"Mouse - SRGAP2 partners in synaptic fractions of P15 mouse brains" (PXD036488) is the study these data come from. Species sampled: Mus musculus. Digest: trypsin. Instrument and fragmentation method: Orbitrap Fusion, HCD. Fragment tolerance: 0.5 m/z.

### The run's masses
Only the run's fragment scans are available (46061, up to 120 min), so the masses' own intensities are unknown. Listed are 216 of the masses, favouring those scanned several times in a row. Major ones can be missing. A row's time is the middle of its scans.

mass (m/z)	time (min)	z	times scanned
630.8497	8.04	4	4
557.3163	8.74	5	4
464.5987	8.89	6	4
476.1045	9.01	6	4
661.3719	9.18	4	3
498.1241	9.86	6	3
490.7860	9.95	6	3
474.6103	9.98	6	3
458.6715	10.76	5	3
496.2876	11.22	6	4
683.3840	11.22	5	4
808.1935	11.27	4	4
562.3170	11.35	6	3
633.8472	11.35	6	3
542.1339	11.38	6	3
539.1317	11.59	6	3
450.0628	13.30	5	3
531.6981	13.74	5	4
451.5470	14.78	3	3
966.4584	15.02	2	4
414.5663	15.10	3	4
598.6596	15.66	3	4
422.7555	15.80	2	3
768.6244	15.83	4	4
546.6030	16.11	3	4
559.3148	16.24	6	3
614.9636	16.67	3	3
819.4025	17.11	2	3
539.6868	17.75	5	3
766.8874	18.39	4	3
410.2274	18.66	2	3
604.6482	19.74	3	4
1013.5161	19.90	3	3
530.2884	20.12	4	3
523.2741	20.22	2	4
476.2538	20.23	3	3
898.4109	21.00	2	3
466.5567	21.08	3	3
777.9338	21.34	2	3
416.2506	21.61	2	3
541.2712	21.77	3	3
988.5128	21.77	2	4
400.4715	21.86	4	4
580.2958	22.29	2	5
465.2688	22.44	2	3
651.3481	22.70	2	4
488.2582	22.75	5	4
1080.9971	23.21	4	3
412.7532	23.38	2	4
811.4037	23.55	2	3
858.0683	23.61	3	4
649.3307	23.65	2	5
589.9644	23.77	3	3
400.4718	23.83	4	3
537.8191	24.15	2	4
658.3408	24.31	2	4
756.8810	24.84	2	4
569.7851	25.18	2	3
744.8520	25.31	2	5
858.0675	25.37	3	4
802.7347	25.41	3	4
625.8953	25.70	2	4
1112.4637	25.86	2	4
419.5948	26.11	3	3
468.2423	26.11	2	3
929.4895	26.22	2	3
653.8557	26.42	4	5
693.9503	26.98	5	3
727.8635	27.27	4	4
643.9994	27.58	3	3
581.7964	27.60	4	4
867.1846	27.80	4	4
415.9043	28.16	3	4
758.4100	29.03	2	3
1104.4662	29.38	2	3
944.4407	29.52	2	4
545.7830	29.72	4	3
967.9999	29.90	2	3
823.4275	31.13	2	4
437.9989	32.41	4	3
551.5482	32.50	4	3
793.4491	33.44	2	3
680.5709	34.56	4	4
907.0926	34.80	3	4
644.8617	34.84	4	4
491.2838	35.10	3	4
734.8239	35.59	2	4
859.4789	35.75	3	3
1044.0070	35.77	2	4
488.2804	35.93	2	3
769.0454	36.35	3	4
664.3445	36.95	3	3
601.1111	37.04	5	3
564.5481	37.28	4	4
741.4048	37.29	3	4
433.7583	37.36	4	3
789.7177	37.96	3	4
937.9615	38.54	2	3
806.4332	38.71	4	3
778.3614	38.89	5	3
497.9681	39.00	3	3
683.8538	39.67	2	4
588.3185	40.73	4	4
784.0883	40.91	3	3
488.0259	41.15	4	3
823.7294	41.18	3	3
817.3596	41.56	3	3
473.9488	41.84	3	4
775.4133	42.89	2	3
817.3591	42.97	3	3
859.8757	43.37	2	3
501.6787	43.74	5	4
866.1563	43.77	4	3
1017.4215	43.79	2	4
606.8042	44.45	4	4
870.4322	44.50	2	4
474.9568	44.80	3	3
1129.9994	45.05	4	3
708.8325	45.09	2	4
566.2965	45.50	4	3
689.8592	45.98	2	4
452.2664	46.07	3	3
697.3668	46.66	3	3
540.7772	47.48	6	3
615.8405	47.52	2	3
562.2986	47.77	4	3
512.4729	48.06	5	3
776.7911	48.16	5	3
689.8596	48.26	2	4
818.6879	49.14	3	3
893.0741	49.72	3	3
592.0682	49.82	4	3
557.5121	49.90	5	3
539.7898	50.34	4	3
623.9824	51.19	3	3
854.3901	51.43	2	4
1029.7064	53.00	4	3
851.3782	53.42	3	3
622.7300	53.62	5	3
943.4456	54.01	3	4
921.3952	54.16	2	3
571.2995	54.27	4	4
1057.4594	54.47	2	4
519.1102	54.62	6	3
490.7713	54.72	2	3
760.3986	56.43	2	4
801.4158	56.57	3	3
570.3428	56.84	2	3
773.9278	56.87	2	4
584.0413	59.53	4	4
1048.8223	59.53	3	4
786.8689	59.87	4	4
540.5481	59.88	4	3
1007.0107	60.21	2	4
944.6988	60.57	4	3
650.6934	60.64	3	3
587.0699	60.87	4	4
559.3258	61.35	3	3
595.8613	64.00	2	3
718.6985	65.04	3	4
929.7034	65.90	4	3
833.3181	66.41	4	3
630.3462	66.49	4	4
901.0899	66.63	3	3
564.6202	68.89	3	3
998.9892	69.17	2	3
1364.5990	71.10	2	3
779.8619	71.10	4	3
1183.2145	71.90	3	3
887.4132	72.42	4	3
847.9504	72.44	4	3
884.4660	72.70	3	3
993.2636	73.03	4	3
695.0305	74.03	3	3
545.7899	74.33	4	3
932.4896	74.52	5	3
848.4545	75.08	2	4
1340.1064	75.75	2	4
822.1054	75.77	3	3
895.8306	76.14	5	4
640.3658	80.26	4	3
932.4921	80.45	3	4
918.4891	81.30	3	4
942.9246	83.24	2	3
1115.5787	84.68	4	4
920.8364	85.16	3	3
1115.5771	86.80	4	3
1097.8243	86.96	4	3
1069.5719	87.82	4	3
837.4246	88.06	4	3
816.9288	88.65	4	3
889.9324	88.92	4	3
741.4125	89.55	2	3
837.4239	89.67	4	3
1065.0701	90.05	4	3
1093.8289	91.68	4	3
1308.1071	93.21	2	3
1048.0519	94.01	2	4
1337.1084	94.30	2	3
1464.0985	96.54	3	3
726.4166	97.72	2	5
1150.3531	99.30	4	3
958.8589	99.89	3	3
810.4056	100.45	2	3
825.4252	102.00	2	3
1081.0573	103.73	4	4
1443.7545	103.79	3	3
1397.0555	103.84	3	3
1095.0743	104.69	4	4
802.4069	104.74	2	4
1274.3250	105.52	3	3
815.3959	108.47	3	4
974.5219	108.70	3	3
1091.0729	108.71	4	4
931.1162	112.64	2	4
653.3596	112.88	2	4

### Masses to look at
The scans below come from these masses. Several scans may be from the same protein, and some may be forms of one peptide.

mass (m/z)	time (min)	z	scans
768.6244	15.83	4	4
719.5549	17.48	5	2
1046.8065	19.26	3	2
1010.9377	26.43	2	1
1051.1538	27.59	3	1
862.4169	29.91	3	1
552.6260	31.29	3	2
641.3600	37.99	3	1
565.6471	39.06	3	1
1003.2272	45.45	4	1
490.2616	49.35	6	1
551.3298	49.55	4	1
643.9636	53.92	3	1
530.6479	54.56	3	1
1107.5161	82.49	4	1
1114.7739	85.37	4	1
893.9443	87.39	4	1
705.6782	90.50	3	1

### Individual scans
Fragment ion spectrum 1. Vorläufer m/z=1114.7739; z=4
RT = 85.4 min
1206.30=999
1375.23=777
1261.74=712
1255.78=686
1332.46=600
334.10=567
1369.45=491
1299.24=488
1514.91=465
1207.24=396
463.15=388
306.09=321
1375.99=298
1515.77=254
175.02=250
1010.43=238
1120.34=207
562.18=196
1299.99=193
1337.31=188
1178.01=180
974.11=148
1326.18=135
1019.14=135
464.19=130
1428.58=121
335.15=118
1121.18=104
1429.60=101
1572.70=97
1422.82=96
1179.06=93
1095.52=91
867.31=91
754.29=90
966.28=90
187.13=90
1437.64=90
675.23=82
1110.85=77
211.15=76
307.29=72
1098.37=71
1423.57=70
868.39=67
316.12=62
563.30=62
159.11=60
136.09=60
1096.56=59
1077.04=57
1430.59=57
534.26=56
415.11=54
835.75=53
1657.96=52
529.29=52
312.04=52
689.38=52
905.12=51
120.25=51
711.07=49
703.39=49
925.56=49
Annotation:
136.09 → imm Y
159.11 → imm W
306.09 → a2
316.12 → b2-H2O
334.10 → b2
463.15 → b3
464.19 → b3 M+1
529.29 → y5
534.26 → a4
562.18 → b4
563.30 → b4 M+1
675.23 → b5
754.29 → y7-H2O
974.11 → b17(2+)
1010.43 → y27(3+)
1019.14 → y17(2+)
1098.37 → y9
1120.34 → y19(2+) or b30(3+)
1178.01 → y20(2+)
1206.30 → y21(2+)
1255.78 → y22(2+)
1261.74 → y34(3+)
1299.24 → y35(3+)
1332.46 → y36(3+)
1337.31 → y23(2+)
1375.23 → y37(3+)
1422.82 → y25(2+)
1428.58 → b12
1429.60 → b12 M+1
1514.91 → y27(2+)
1572.70 → y28(2+)
Rank 1: FWEVISDEHGIDPSGNYVGDSDLQLERISVYYNEASSHK (confidence 90%)
Source protein: Tubulin beta-3 chain (Tubb3, Q9ERD7)

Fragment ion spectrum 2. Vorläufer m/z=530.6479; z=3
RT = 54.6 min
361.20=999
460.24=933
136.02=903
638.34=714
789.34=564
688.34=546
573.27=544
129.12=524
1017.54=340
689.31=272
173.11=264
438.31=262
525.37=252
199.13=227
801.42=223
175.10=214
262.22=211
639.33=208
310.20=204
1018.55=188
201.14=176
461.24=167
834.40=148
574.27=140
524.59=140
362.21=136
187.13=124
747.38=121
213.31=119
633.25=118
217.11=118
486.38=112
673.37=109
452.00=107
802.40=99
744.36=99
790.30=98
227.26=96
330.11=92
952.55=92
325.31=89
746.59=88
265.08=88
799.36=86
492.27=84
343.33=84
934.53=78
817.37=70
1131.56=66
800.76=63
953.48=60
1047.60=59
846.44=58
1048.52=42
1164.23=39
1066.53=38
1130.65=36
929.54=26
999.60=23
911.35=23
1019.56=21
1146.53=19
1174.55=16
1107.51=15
Annotation:
136.02 → imm Y
173.11 → a2
175.10 → y1
201.14 → b2
262.22 → y2
361.20 → y3
362.21 → y3 M+1
452.00 → b8(2+)
460.24 → y4
461.24 → y4 M+1
525.37 → b5
573.27 → y5
574.27 → y5 M+1
638.34 → b6
639.33 → b6 M+1
688.34 → y6
689.31 → y6 M+1
789.34 → y7
790.30 → y7 M+1
801.42 → b7
802.40 → b7 M+1
934.53 → y8-H2O
952.55 → y8
953.48 → y8 M+1
999.60 → b9-H2O
1017.54 → b9
1018.55 → b9 M+1
1047.60 → y9-H2O
1130.65 → b10
Rank 1: SLKPVLYTDLVVSR (confidence 99%)
Source protein: Isoform 2 of PH and SEC7 domain-containing protein 1 (Psd, Q5DTT2-2)

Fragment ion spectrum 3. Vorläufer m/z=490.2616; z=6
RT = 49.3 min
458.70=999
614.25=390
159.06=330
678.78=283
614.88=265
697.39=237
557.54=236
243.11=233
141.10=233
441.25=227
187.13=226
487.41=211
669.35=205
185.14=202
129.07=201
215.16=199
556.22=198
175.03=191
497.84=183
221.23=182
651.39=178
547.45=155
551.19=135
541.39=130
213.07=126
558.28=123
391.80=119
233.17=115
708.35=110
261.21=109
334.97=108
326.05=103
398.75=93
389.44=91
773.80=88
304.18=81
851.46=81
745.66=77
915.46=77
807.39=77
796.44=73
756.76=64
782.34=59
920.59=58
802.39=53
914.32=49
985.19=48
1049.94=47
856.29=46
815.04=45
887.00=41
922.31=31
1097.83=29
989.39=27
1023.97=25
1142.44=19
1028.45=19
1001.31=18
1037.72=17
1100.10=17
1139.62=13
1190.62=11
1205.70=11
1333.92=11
Annotation:
159.06 → a2
175.03 → y1
187.13 → b2
221.23 → y3(2+)
304.18 → y2
391.80 → y6(2+)
441.25 → y3
487.41 → precursor-H2O(6+)
497.84 → y8(2+)
547.45 → b9(2+)
556.22 → y4
558.28 → b5
651.39 → y5-H2O
669.35 → y5
697.39 → b6-NH3
745.66 → y12(2+)
756.76 → b20(3+)
782.34 → y6
851.46 → b7 or y14(2+)
887.00 → y15(2+)
1205.70 → y10
Rank 1: GEEELRHLEAALVKRPNPDILDHER (confidence 99%)
Source protein: Serine/arginine repetitive matrix protein 2 (Srrm2, Q8BTI8)

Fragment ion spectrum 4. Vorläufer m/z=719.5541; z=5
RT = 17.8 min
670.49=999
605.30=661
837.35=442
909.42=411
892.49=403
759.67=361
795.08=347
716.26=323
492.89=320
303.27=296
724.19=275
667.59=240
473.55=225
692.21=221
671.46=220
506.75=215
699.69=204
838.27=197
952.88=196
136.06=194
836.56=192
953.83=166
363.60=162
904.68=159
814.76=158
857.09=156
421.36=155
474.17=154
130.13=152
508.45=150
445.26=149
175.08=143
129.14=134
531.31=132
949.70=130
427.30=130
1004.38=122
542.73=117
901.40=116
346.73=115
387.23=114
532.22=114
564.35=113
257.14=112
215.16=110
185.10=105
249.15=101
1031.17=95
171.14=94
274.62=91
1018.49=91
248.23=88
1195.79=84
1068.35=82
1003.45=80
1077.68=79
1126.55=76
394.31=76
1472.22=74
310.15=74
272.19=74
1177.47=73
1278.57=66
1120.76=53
Annotation:
136.06 → imm Y
175.08 → y1
257.14 → y2-NH3
303.27 → y5(2+) or b2-NH3
346.73 → y6(2+)
421.36 → y3
508.45 → y4
605.30 → y5
692.21 → y6
716.26 → precursor-H2O(5+)
724.19 → b13(2+)
759.67 → b14(2+)
795.08 → b15(2+)
837.35 → y16(2+)
909.42 → y18(2+)
952.88 → y19(2+)
1003.45 → y20(2+)
1068.35 → y10
Rank 1: YRPLHNAASHEGLAATSGSPPRSAPSSDSSPSFVR (confidence 90%)
Source protein: Sterile alpha motif domain-containing protein 14 (Samd14, Q8K070)

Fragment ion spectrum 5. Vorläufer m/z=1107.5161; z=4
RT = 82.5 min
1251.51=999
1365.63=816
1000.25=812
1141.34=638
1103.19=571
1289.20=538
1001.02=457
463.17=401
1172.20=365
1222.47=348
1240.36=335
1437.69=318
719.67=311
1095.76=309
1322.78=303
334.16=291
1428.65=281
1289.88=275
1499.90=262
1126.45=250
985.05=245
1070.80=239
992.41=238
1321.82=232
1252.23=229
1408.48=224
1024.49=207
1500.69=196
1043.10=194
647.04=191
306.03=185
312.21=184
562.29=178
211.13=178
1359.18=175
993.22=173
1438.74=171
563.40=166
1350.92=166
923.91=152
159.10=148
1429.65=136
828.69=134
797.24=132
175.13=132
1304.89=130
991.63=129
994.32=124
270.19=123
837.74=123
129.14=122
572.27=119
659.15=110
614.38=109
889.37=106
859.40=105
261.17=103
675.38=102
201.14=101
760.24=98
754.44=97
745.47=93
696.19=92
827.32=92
Annotation:
129.14 → y1-H2O
159.10 → imm W
261.17 → y3
306.03 → a2
334.16 → b2
463.17 → b3
562.29 → y6 or b4
572.27 → b9(2+)
675.38 → b5
859.40 → b7-H2O
985.05 → y17(2+)
1095.76 → y30(3+)
1103.19 → precursor-H2O(4+)
1141.34 → y31(3+)
1172.20 → y21(2+)
1240.36 → y22(2+)
1251.51 → b32(3+) or y34(3+)
1289.20 → y35(3+) or b33(3+)
1350.92 → b24(2+)
1365.63 → y37(3+)
1428.65 → b12
1429.65 → b12 M+1
Rank 1: FWEVISDEHGIDPTGTYHGDSDLQLERIN[+0.9840]VYYNEATGGK (confidence 35%); FWEVISDEHGIDPTGTYHGDSDLQLERINVYYN[+0.9840]EATGGK (confidence 30%); FWEVISDEHGIDPTGTYHGDSDLQ[+0.9840]LERINVYYNEATGGK (confidence 20%); other (confidence 15%)
Localization is not certain.
Source protein: Tubulin beta-4B chain (Tubb4b, P68372), if the peptide is right

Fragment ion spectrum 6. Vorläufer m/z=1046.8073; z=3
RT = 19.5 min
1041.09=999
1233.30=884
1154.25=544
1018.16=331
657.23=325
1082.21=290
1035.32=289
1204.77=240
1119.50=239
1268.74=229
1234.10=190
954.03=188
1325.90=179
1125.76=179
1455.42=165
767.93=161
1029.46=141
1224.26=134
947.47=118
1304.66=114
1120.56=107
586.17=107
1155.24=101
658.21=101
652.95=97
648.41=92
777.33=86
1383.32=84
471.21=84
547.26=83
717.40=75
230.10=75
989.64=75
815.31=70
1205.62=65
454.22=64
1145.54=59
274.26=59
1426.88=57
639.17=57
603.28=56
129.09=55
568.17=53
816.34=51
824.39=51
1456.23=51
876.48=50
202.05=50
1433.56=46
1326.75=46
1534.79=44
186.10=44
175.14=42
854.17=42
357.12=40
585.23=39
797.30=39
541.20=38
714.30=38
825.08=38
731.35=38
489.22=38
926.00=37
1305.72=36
Annotation:
175.14 → y1
230.10 → b2
357.12 → b4-NH3
471.21 → b5-H2O
489.22 → b5
547.26 → y5
585.23 → b6-H2O
586.17 → b6-NH3
603.28 → b6
648.41 → y6
652.95 → y13(2+)
657.23 → b7-NH3
658.21 → b7-NH3 M+1
714.30 → b8-NH3
717.40 → y14(2+)
731.35 → b8
767.93 → y15(2+)
777.33 → y7
815.31 → b9-NH3
824.39 → y16(2+)
876.48 → y8
947.47 → y9
954.03 → y19(2+)
989.64 → y20(2+)
1018.16 → y21(2+)
1041.09 → precursor-H2O(3+)
1082.21 → y23(2+)
1119.50 → y11
1120.56 → y11 M+1
1125.76 → y24(2+)
1154.25 → y25(2+)
1204.77 → y26(2+)
1224.26 → y27-H2O(2+)
1233.30 → y27(2+)
1268.74 → y28(2+)
1304.66 → y13
1305.72 → y13 M+1
1325.90 → y29(2+)
1383.32 → y30(2+)
1426.88 → y31(2+)
1455.42 → y32(2+)
1534.79 → y15
Rank 1: QTGSDNAGTGSGAGAGSDITEGKGDAVETGSEVR (confidence 99%)
Source protein: A-kinase anchoring protein 17A (Akap17a, A0AAA9WW07)

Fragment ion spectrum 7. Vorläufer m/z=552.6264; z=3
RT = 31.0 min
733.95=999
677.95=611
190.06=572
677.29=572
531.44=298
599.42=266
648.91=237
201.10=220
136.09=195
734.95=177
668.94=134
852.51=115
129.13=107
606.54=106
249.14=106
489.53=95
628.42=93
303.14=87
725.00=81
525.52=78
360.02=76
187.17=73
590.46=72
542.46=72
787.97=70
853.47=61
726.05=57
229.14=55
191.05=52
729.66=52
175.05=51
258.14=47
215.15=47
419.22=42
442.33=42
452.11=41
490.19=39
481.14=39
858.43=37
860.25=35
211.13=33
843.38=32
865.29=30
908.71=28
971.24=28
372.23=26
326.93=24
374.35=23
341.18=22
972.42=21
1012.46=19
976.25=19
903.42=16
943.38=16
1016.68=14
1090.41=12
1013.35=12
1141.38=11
Annotation:
175.05 → y1
190.06 → b1
303.14 → b2
360.02 → b3
442.33 → y8(2+)
452.11 → y13(3+)
542.46 → y10(2+)
590.46 → y11-H2O(2+)
599.42 → y11(2+)
606.54 → b12(2+)
648.91 → y12(2+)
677.29 → y13(2+)
725.00 → y14-H2O(2+)
733.95 → y14(2+)
Rank 1: [+42.0106]-M[+15.9949]IGVNSIHSSAGRLR (confidence 99%)
Source protein: Isoform 2 of PH and SEC7 domain-containing protein 1 (Psd, Q5DTT2-2)

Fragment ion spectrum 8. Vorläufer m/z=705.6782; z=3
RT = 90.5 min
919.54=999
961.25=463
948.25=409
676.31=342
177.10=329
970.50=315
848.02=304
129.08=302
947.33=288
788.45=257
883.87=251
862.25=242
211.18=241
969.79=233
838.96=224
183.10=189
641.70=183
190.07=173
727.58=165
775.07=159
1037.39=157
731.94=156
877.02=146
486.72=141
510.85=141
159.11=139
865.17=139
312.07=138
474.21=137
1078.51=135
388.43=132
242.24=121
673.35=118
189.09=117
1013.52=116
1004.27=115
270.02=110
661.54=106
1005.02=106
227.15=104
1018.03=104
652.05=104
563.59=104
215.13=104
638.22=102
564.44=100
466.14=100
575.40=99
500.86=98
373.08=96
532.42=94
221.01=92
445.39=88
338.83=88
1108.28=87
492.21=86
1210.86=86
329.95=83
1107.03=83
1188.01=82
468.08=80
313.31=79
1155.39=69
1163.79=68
Annotation:
177.10 → y2
338.83 → b5(2+)
388.43 → b6(2+)
474.21 → b8(2+)
676.31 → b5
731.94 → b12(2+)
788.45 → b13(2+)
862.25 → b14(2+)
919.54 → b15(2+)
947.33 → b8
961.25 → b16-H2O(2+) or b16-NH3(2+)
969.79 → b16(2+)
1013.52 → b17(2+)
1037.39 → y9
1078.51 → b9
Rank 1: YRVEQVGDMIDRLFDTSA (confidence 99%)
Source protein: Exocyst complex component 7 (Exoc7, O35250)

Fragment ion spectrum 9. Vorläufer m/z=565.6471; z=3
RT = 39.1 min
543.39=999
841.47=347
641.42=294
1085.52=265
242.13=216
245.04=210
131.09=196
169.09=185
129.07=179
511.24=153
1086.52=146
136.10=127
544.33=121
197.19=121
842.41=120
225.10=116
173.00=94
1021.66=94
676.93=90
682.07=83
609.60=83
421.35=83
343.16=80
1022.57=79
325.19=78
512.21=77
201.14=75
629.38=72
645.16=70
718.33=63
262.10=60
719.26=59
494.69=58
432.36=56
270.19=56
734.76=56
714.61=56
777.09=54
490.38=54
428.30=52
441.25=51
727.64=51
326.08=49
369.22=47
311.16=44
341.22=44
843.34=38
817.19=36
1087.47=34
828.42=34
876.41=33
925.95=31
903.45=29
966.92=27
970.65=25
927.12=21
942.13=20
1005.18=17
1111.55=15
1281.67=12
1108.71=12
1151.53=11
Annotation:
225.10 → b2-NH3
242.13 → b2
325.19 → b3-H2O
343.16 → b3
421.35 → y7(2+)
494.69 → y8(2+)
511.24 → b5
543.39 → y9(2+)
629.38 → y5
641.42 → y11(2+)
676.93 → y12(2+)
718.33 → y13-H2O(2+)
727.64 → y13(2+)
841.47 → y7
842.41 → y7 M+1
1085.52 → y9
1086.52 → y9 M+1
1281.67 → y11
Rank 1: LQTAPVPM[+15.9949]PDLKNVR (confidence 99%)
Source protein: Microtubule-associated protein tau (Mapt, P10637)

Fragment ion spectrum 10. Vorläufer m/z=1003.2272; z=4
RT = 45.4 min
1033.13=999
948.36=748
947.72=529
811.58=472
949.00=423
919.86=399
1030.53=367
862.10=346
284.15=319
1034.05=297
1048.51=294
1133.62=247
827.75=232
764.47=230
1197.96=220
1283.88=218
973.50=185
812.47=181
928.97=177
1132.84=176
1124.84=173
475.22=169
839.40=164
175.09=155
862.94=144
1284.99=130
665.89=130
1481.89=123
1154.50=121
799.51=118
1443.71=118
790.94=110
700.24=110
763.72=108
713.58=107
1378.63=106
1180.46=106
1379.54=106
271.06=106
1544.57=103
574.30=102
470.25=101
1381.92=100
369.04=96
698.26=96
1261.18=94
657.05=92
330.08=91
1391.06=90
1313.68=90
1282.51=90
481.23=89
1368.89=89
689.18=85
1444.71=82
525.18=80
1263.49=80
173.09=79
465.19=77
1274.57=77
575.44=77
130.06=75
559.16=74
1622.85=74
Annotation:
175.09 → y1
271.06 → b3
284.15 → b6(2+)
470.25 → b5
475.22 → y4
574.30 → y5
665.89 → b13(2+)
839.40 → y8
919.86 → y17(2+)
948.36 → y18(2+)
1030.53 → b10-NH3
1033.13 → y20(2+)
1133.62 → y22(2+)
1154.50 → y11
1197.96 → y23(2+)
1283.88 → y25(2+) or y12
1313.68 → b13-NH3
1443.71 → b14
1444.71 → b14 M+1
1544.57 → b15
1622.85 → y15
Rank 1: QAAAQPHTEIPEGITAEEAGIGDTPNQEDQ[+0.9840]AAGHVTQAR (confidence 40%); QAAAQPHTEIPEGITAEEAGIGDTPNQEDQAAGHVTQAR isolated at M+1 (confidence 10%); QAAAQPHTEIPEGITAEEAGIGDTPN[+0.9840]QEDQAAGHVTQAR (confidence 10%); QAAAQ[+0.9840]PHTEIPEGITAEEAGIGDTPNQEDQAAGHVTQAR (confidence 10%); other (confidence 30%)
Source protein: a variant or close relative of Microtubule-associated protein tau (Mapt, P10637), if the peptide is right

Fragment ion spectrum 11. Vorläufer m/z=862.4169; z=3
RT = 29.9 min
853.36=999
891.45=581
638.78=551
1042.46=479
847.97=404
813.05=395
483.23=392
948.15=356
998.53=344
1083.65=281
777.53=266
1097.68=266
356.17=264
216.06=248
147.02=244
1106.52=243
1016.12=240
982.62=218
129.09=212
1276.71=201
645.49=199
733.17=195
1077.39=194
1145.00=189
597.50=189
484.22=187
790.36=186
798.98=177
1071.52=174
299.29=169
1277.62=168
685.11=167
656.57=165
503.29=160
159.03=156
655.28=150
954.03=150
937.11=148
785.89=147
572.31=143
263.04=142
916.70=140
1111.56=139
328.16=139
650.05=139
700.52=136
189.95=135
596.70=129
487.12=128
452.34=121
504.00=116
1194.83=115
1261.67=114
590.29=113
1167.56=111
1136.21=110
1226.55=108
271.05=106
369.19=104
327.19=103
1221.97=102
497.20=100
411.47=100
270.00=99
Annotation:
159.03 → b2
356.17 → b4-H2O
369.19 → y4-NH3
411.47 → y8(2+)
483.23 → y5
503.29 → b5
572.31 → b6-H2O
590.29 → b6
638.78 → y13(2+)
655.28 → b13(2+)
733.17 → y15(2+)
790.36 → y16(2+)
847.97 → y17(2+)
891.45 → b9 or y18(2+)
948.15 → y19(2+)
998.53 → y20(2+)
1042.46 → y21(2+)
1106.52 → y22(2+)
1276.71 → y13
1277.62 → y13 M+1
Rank 1: SASQESTLSDDSTPPSSSPKIPGGPR (confidence 90%)
Source protein: Sterile alpha motif domain-containing protein 14 (Samd14, Q8K070)

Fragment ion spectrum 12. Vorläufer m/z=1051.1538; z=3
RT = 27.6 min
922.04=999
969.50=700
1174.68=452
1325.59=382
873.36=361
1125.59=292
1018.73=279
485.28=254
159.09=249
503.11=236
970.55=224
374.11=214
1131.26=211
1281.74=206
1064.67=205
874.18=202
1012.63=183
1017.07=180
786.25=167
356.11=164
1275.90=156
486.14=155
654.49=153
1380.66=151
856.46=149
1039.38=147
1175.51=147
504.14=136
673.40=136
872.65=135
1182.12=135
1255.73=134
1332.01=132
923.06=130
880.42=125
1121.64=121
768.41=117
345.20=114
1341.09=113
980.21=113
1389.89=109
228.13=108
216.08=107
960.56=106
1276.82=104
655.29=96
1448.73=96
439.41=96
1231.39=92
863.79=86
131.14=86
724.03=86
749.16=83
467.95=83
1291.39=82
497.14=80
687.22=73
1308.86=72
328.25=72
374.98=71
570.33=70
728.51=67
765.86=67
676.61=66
Against scan 11, the neutral mass is about 566.21 Da heavier. Recurring here: that scan's b2 and b5. Shifted by that mass, divided by the ion's charge: that scan's y13(2+) to 922.04 (y17(2+) here), y17(2+) to 1131.26 (y21(2+) here), y19(2+) to 1231.39 (y23(2+) here), y20(2+) to 1281.74 (y24(2+) here), y21(2+) to 1325.59 (y25(2+) here).
Annotation:
131.14 → a2
159.09 → b2
228.13 → b3-H2O
356.11 → b4-H2O
374.11 → b4
374.98 → b4 M+1
485.28 → y9(2+) or b5-H2O
503.11 → b5
654.49 → y12(2+)
673.40 → b7-H2O
786.25 → b8-H2O
873.36 → y16(2+)
922.04 → y17(2+)
969.50 → y9
970.55 → y9 M+1
1018.73 → precursor-H3PO4(3+)
1064.67 → y20-H2O(2+) or y10-H2O
1125.59 → y22-H3PO4(2+)
1131.26 → y21(2+)
1174.68 → y22(2+)
1182.12 → y23-H3PO4(2+)
1231.39 → y23(2+)
1281.74 → y24(2+)
1325.59 → y25(2+)
1380.66 → y26-H2O(2+)
1389.89 → y26(2+)
Rank 1: SASQESTLSDDSTPPSSS[+79.9663]PKIPGGPRQETK (confidence 65%); SASQESTLSDDSTPPSS[+79.9663]SPKIPGGPRQETK (confidence 10%); SASQESTLSDDSTPPS[+79.9663]SSPKIPGGPRQETK (confidence 10%)
Localization is not certain.
Source protein: Sterile alpha motif domain-containing protein 14 (Samd14, Q8K070)

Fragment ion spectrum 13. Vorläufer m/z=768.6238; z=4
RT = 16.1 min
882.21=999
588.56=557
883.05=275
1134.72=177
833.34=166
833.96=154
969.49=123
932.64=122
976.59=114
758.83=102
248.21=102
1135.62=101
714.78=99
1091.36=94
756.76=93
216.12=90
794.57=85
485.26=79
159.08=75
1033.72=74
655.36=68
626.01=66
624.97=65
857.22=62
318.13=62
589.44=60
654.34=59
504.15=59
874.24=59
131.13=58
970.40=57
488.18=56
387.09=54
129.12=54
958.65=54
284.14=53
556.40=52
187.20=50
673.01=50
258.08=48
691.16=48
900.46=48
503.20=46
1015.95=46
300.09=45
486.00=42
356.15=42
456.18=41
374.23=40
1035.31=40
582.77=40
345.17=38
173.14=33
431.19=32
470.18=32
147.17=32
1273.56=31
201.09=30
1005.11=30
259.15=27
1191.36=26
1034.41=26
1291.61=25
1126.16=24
Against scan 11, the neutral mass is about 486.24 Da heavier. Shared peaks include that scan's b2 and b5. Moved by the same mass, divided by the ion's charge: scan 11's y5 to 969.49 (y9 here), y13(2+) to 882.21 (y17(2+) here), y16(2+) to 1033.72 (y20(2+) here), y17(2+) to 1091.36 (y21(2+) here).
Annotation:
129.12 → y1-H2O
131.13 → a2
147.17 → y1
159.08 → b2
248.21 → y2
356.15 → b4-H2O
374.23 → b4
503.20 → b5
588.56 → y17(3+)
756.76 → y22(3+)
794.57 → y23(3+)
833.34 → y16(2+)
882.21 → y17(2+)
932.64 → y18(2+)
969.49 → y9
970.40 → y9 M+1
1033.72 → y20(2+)
1091.36 → y21(2+)
1134.72 → y22(2+)
1291.61 → b13-H2O
Rank 1: SASQESTLSDDSTPPSSSPKIPGGPRQETK (confidence 99%)
Source protein: Sterile alpha motif domain-containing protein 14 (Samd14, Q8K070)

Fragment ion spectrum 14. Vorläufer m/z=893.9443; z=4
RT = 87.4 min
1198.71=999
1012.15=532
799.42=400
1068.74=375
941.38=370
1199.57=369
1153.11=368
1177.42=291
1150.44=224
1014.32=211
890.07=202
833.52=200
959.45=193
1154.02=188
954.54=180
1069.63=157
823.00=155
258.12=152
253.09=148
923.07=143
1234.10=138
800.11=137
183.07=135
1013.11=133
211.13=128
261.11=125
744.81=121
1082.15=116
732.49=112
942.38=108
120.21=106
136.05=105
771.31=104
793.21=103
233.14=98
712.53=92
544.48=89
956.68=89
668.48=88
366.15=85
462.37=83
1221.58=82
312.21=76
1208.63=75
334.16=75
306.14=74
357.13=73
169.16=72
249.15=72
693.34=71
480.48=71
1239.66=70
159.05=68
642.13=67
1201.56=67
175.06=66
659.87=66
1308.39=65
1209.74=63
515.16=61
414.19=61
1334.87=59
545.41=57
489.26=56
Annotation:
120.21 → imm F
136.05 → imm Y
253.09 → b2
258.12 → y5(2+)
366.15 → b3
414.19 → y4
480.48 → b8(2+)
515.16 → y5
642.13 → b5
732.49 → y13(2+)
771.31 → b6
799.42 → y21(3+)
833.52 → y15(2+) or b14(2+)
890.07 → y16(2+)
941.38 → b8-H2O
942.38 → b8-H2O M+1
954.54 → b16(2+) or y17(2+)
959.45 → b8
1012.15 → y18(2+)
1068.74 → y19(2+)
1150.44 → y20(2+)
1177.42 → b10
1198.71 → y21(2+)
1234.10 → y22(2+)
1334.87 → y12
Rank 1: DHLFEESTFAPYIDELSDEQHRVSLVTAPVK (confidence 99%)
Source protein: Reticulon-1 (Rtn1, Q8K0T0)

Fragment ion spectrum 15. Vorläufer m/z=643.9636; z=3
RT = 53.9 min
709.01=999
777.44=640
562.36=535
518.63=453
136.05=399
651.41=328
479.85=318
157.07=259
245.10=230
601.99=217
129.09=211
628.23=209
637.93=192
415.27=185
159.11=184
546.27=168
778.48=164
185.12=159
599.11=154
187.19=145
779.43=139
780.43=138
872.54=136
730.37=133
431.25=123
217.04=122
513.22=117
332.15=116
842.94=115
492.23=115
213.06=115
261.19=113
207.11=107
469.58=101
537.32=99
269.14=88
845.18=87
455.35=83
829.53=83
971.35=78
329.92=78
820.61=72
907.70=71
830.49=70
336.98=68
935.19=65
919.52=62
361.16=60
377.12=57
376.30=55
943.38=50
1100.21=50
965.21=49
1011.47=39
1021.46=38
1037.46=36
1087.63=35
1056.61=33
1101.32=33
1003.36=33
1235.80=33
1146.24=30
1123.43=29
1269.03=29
Annotation:
157.07 → y1-H2O
217.04 → a2
245.10 → b2
361.16 → y3
376.30 → b3
415.27 → y7(2+)
479.85 → y8(2+)
513.22 → b4
518.63 → y13(3+)
537.32 → y9(2+)
562.36 → y14(3+)
601.99 → y10(2+)
628.23 → b5
637.93 → precursor-H2O(3+)
651.41 → y11(2+)
709.01 → y12(2+)
777.44 → y13(2+)
829.53 → y7
842.94 → y14(2+)
907.70 → y15(2+)
971.35 → b8
1056.61 → y9-NH3
1100.21 → b9
1101.32 → b9 M+1
Rank 1: DEMHDVEDELAQRVSR isolated at M+1 (confidence 99%)
Source protein: Gamma-adducin (Add3, Q9QYB5)

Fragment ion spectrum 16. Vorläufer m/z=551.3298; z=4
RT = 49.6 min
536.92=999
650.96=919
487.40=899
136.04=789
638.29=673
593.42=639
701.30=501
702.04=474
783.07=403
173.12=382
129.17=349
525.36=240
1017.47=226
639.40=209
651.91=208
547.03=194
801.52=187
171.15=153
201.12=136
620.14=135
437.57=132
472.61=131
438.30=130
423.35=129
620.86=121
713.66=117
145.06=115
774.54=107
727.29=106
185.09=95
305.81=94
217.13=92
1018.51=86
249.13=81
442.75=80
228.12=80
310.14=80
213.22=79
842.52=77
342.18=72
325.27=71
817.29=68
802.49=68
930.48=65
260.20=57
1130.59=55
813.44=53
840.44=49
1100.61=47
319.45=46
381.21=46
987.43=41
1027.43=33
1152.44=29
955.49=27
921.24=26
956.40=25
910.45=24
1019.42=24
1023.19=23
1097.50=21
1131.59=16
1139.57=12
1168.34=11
Relative to scan 2, this peptide measures about 612.37 Da heavier. Shared peaks include that scan's b2, b5, b6, b7, b9 and b10.
Annotation:
129.17 → y1-H2O
136.04 → imm Y
173.12 → a2
201.12 → b2
487.40 → y8(2+)
525.36 → b5
536.92 → y9(2+)
547.03 → precursor-H2O(4+)
593.42 → y10(2+)
638.29 → b6
639.40 → b6 M+1
650.96 → y11(2+)
701.30 → y12(2+)
783.07 → y13(2+)
801.52 → b7
802.49 → b7 M+1
955.49 → y8-H2O
1017.47 → b9
1018.51 → b9 M+1
1130.59 → b10
1131.59 → b10 M+1
Rank 1: SLKPVLYTDLVVSRLQSRK (confidence 99%)
Source protein: Isoform 2 of PH and SEC7 domain-containing protein 1 (Psd, Q5DTT2-2)

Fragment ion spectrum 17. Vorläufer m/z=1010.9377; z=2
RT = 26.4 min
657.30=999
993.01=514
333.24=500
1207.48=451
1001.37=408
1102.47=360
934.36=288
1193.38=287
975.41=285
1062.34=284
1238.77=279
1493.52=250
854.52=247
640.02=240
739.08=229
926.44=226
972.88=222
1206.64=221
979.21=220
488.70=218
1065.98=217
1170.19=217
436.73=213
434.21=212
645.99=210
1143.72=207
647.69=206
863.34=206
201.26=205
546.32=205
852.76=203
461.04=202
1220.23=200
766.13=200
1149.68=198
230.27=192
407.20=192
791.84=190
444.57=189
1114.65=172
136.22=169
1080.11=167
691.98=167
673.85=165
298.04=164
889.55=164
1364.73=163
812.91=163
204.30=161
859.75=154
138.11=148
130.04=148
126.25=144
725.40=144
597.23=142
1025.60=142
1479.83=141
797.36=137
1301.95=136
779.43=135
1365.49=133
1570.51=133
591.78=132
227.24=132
Annotation:
130.04 → y1-NH3
204.30 → y2
333.24 → y3
434.21 → y4
657.30 → b7
797.36 → b9-H2O
854.52 → b10-H2O
934.36 → y10
1062.34 → y12
1149.68 → y13
1206.64 → y14
1364.73 → y16
1570.51 → b19-NH3
Rank 1: [-17.0265]-QTGSDNAGTGSGAGAGSDITEGK (confidence 90%)
Source protein: A-kinase anchoring protein 17A (Akap17a, A0AAA9WW07)

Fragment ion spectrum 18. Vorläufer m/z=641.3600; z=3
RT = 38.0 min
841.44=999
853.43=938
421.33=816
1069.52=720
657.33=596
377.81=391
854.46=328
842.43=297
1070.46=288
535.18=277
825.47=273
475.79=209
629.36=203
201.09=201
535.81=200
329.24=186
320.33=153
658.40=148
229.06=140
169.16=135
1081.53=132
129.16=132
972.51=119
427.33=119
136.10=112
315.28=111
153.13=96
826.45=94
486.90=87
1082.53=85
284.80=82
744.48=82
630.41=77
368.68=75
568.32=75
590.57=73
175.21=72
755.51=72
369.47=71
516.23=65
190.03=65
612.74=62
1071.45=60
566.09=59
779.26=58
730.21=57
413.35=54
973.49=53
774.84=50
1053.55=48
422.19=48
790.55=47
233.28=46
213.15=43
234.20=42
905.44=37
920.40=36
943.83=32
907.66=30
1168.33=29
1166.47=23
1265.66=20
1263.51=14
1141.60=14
Compared with scan 9, the neutral mass is about 227.14 Da heavier. The peaks in common include scan 9's y5, y7 and y7(2+).
Annotation:
175.21 → y1
284.80 → b5-H2O(2+)
315.28 → y5(2+)
320.33 → b6-H2O(2+)
329.24 → b6(2+) or a3
377.81 → b7(2+)
421.33 → y7(2+)
427.33 → b8(2+)
475.79 → b9(2+)
486.90 → y8(2+)
516.23 → y4
535.18 → y9(2+)
568.32 → b5-H2O
629.36 → y5
630.41 → y5 M+1
657.33 → b6
658.40 → b6 M+1
744.48 → y6
841.44 → y7
842.43 → y7 M+1
853.43 → b8
854.46 → b8 M+1
972.51 → y8
973.49 → y8 M+1
1069.52 → y9
1070.46 → y9 M+1
1081.53 → b10
1082.53 → b10 M+1
1265.66 → y11
Rank 1: SRLQTAPVPMPDLKNVR (confidence 98%)
Source protein: Microtubule-associated protein tau (Mapt, P10637)

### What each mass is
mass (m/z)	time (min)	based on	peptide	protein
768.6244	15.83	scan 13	SASQESTLSDDSTPPSSSPKIPGGPRQETK	Samd14
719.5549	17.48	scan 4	YRPLHNAASHEGLAATSGSPPRSAPSSDSSPSFVR	Samd14
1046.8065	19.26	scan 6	QTGSDNAGTGSGAGAGSDITEGKGDAVETGSEVR	Akap17a
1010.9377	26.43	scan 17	[-17.0265]-QTGSDNAGTGSGAGAGSDITEGK	Akap17a
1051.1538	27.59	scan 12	SASQESTLSDDSTPPSSS[+79.9663]PKIPGGPRQETK (site uncertain)	Samd14
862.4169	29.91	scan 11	SASQESTLSDDSTPPSSSPKIPGGPR	Samd14
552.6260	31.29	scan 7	[+42.0106]-M[+15.9949]IGVNSIHSSAGRLR	Psd
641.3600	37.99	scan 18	SRLQTAPVPMPDLKNVR	Mapt
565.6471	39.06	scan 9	LQTAPVPM[+15.9949]PDLKNVR	Mapt
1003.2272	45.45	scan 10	QAAAQPHTEIPEGITAEEAGIGDTPNQEDQ[+0.9840]AAGHVTQAR (only a guess)	a variant or close relative of Mapt, if the peptide is right
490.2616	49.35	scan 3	GEEELRHLEAALVKRPNPDILDHER	Srrm2
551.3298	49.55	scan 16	SLKPVLYTDLVVSRLQSRK	Psd
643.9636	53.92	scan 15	DEMHDVEDELAQRVSR isolated at M+1	Add3
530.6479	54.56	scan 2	SLKPVLYTDLVVSR	Psd
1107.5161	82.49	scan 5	FWEVISDEHGIDPTGTYHGDSDLQLERIN[+0.9840]VYYNEATGGK (only a guess)	Tubb4b, if the peptide is right
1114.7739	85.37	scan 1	FWEVISDEHGIDPSGNYVGDSDLQLERISVYYNEASSHK	Tubb3
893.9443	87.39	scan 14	DHLFEESTFAPYIDELSDEQHRVSLVTAPVK	Rtn1
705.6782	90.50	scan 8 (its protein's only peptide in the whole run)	YRVEQVGDMIDRLFDTSA	Exoc7 (rests on one peptide)

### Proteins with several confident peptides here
- Scans 2, 7 and 16: 3 peptides of Isoform 2 of PH and SEC7 domain-containing protein 1 (Psd, Q5DTT2-2). These scans cover residues 1-15 and 44-62 of its 393 residues.
- Scans 4, 11, 12 and 13: 3 peptides of Sterile alpha motif domain-containing protein 14 (Samd14, Q8K070). These scans cover residues 122-156 and 271-300 of its 417 residues.
- Scans 6 and 17: 2 peptides of A-kinase anchoring protein 17A (Akap17a, A0AAA9WW07). These scans cover residues 581-614 of its 717 residues.
- Scans 9 and 18: 2 peptides of Microtubule-associated protein tau (Mapt, P10637). These scans cover residues 533-549 of its 733 residues. Scan 10 may belong here too.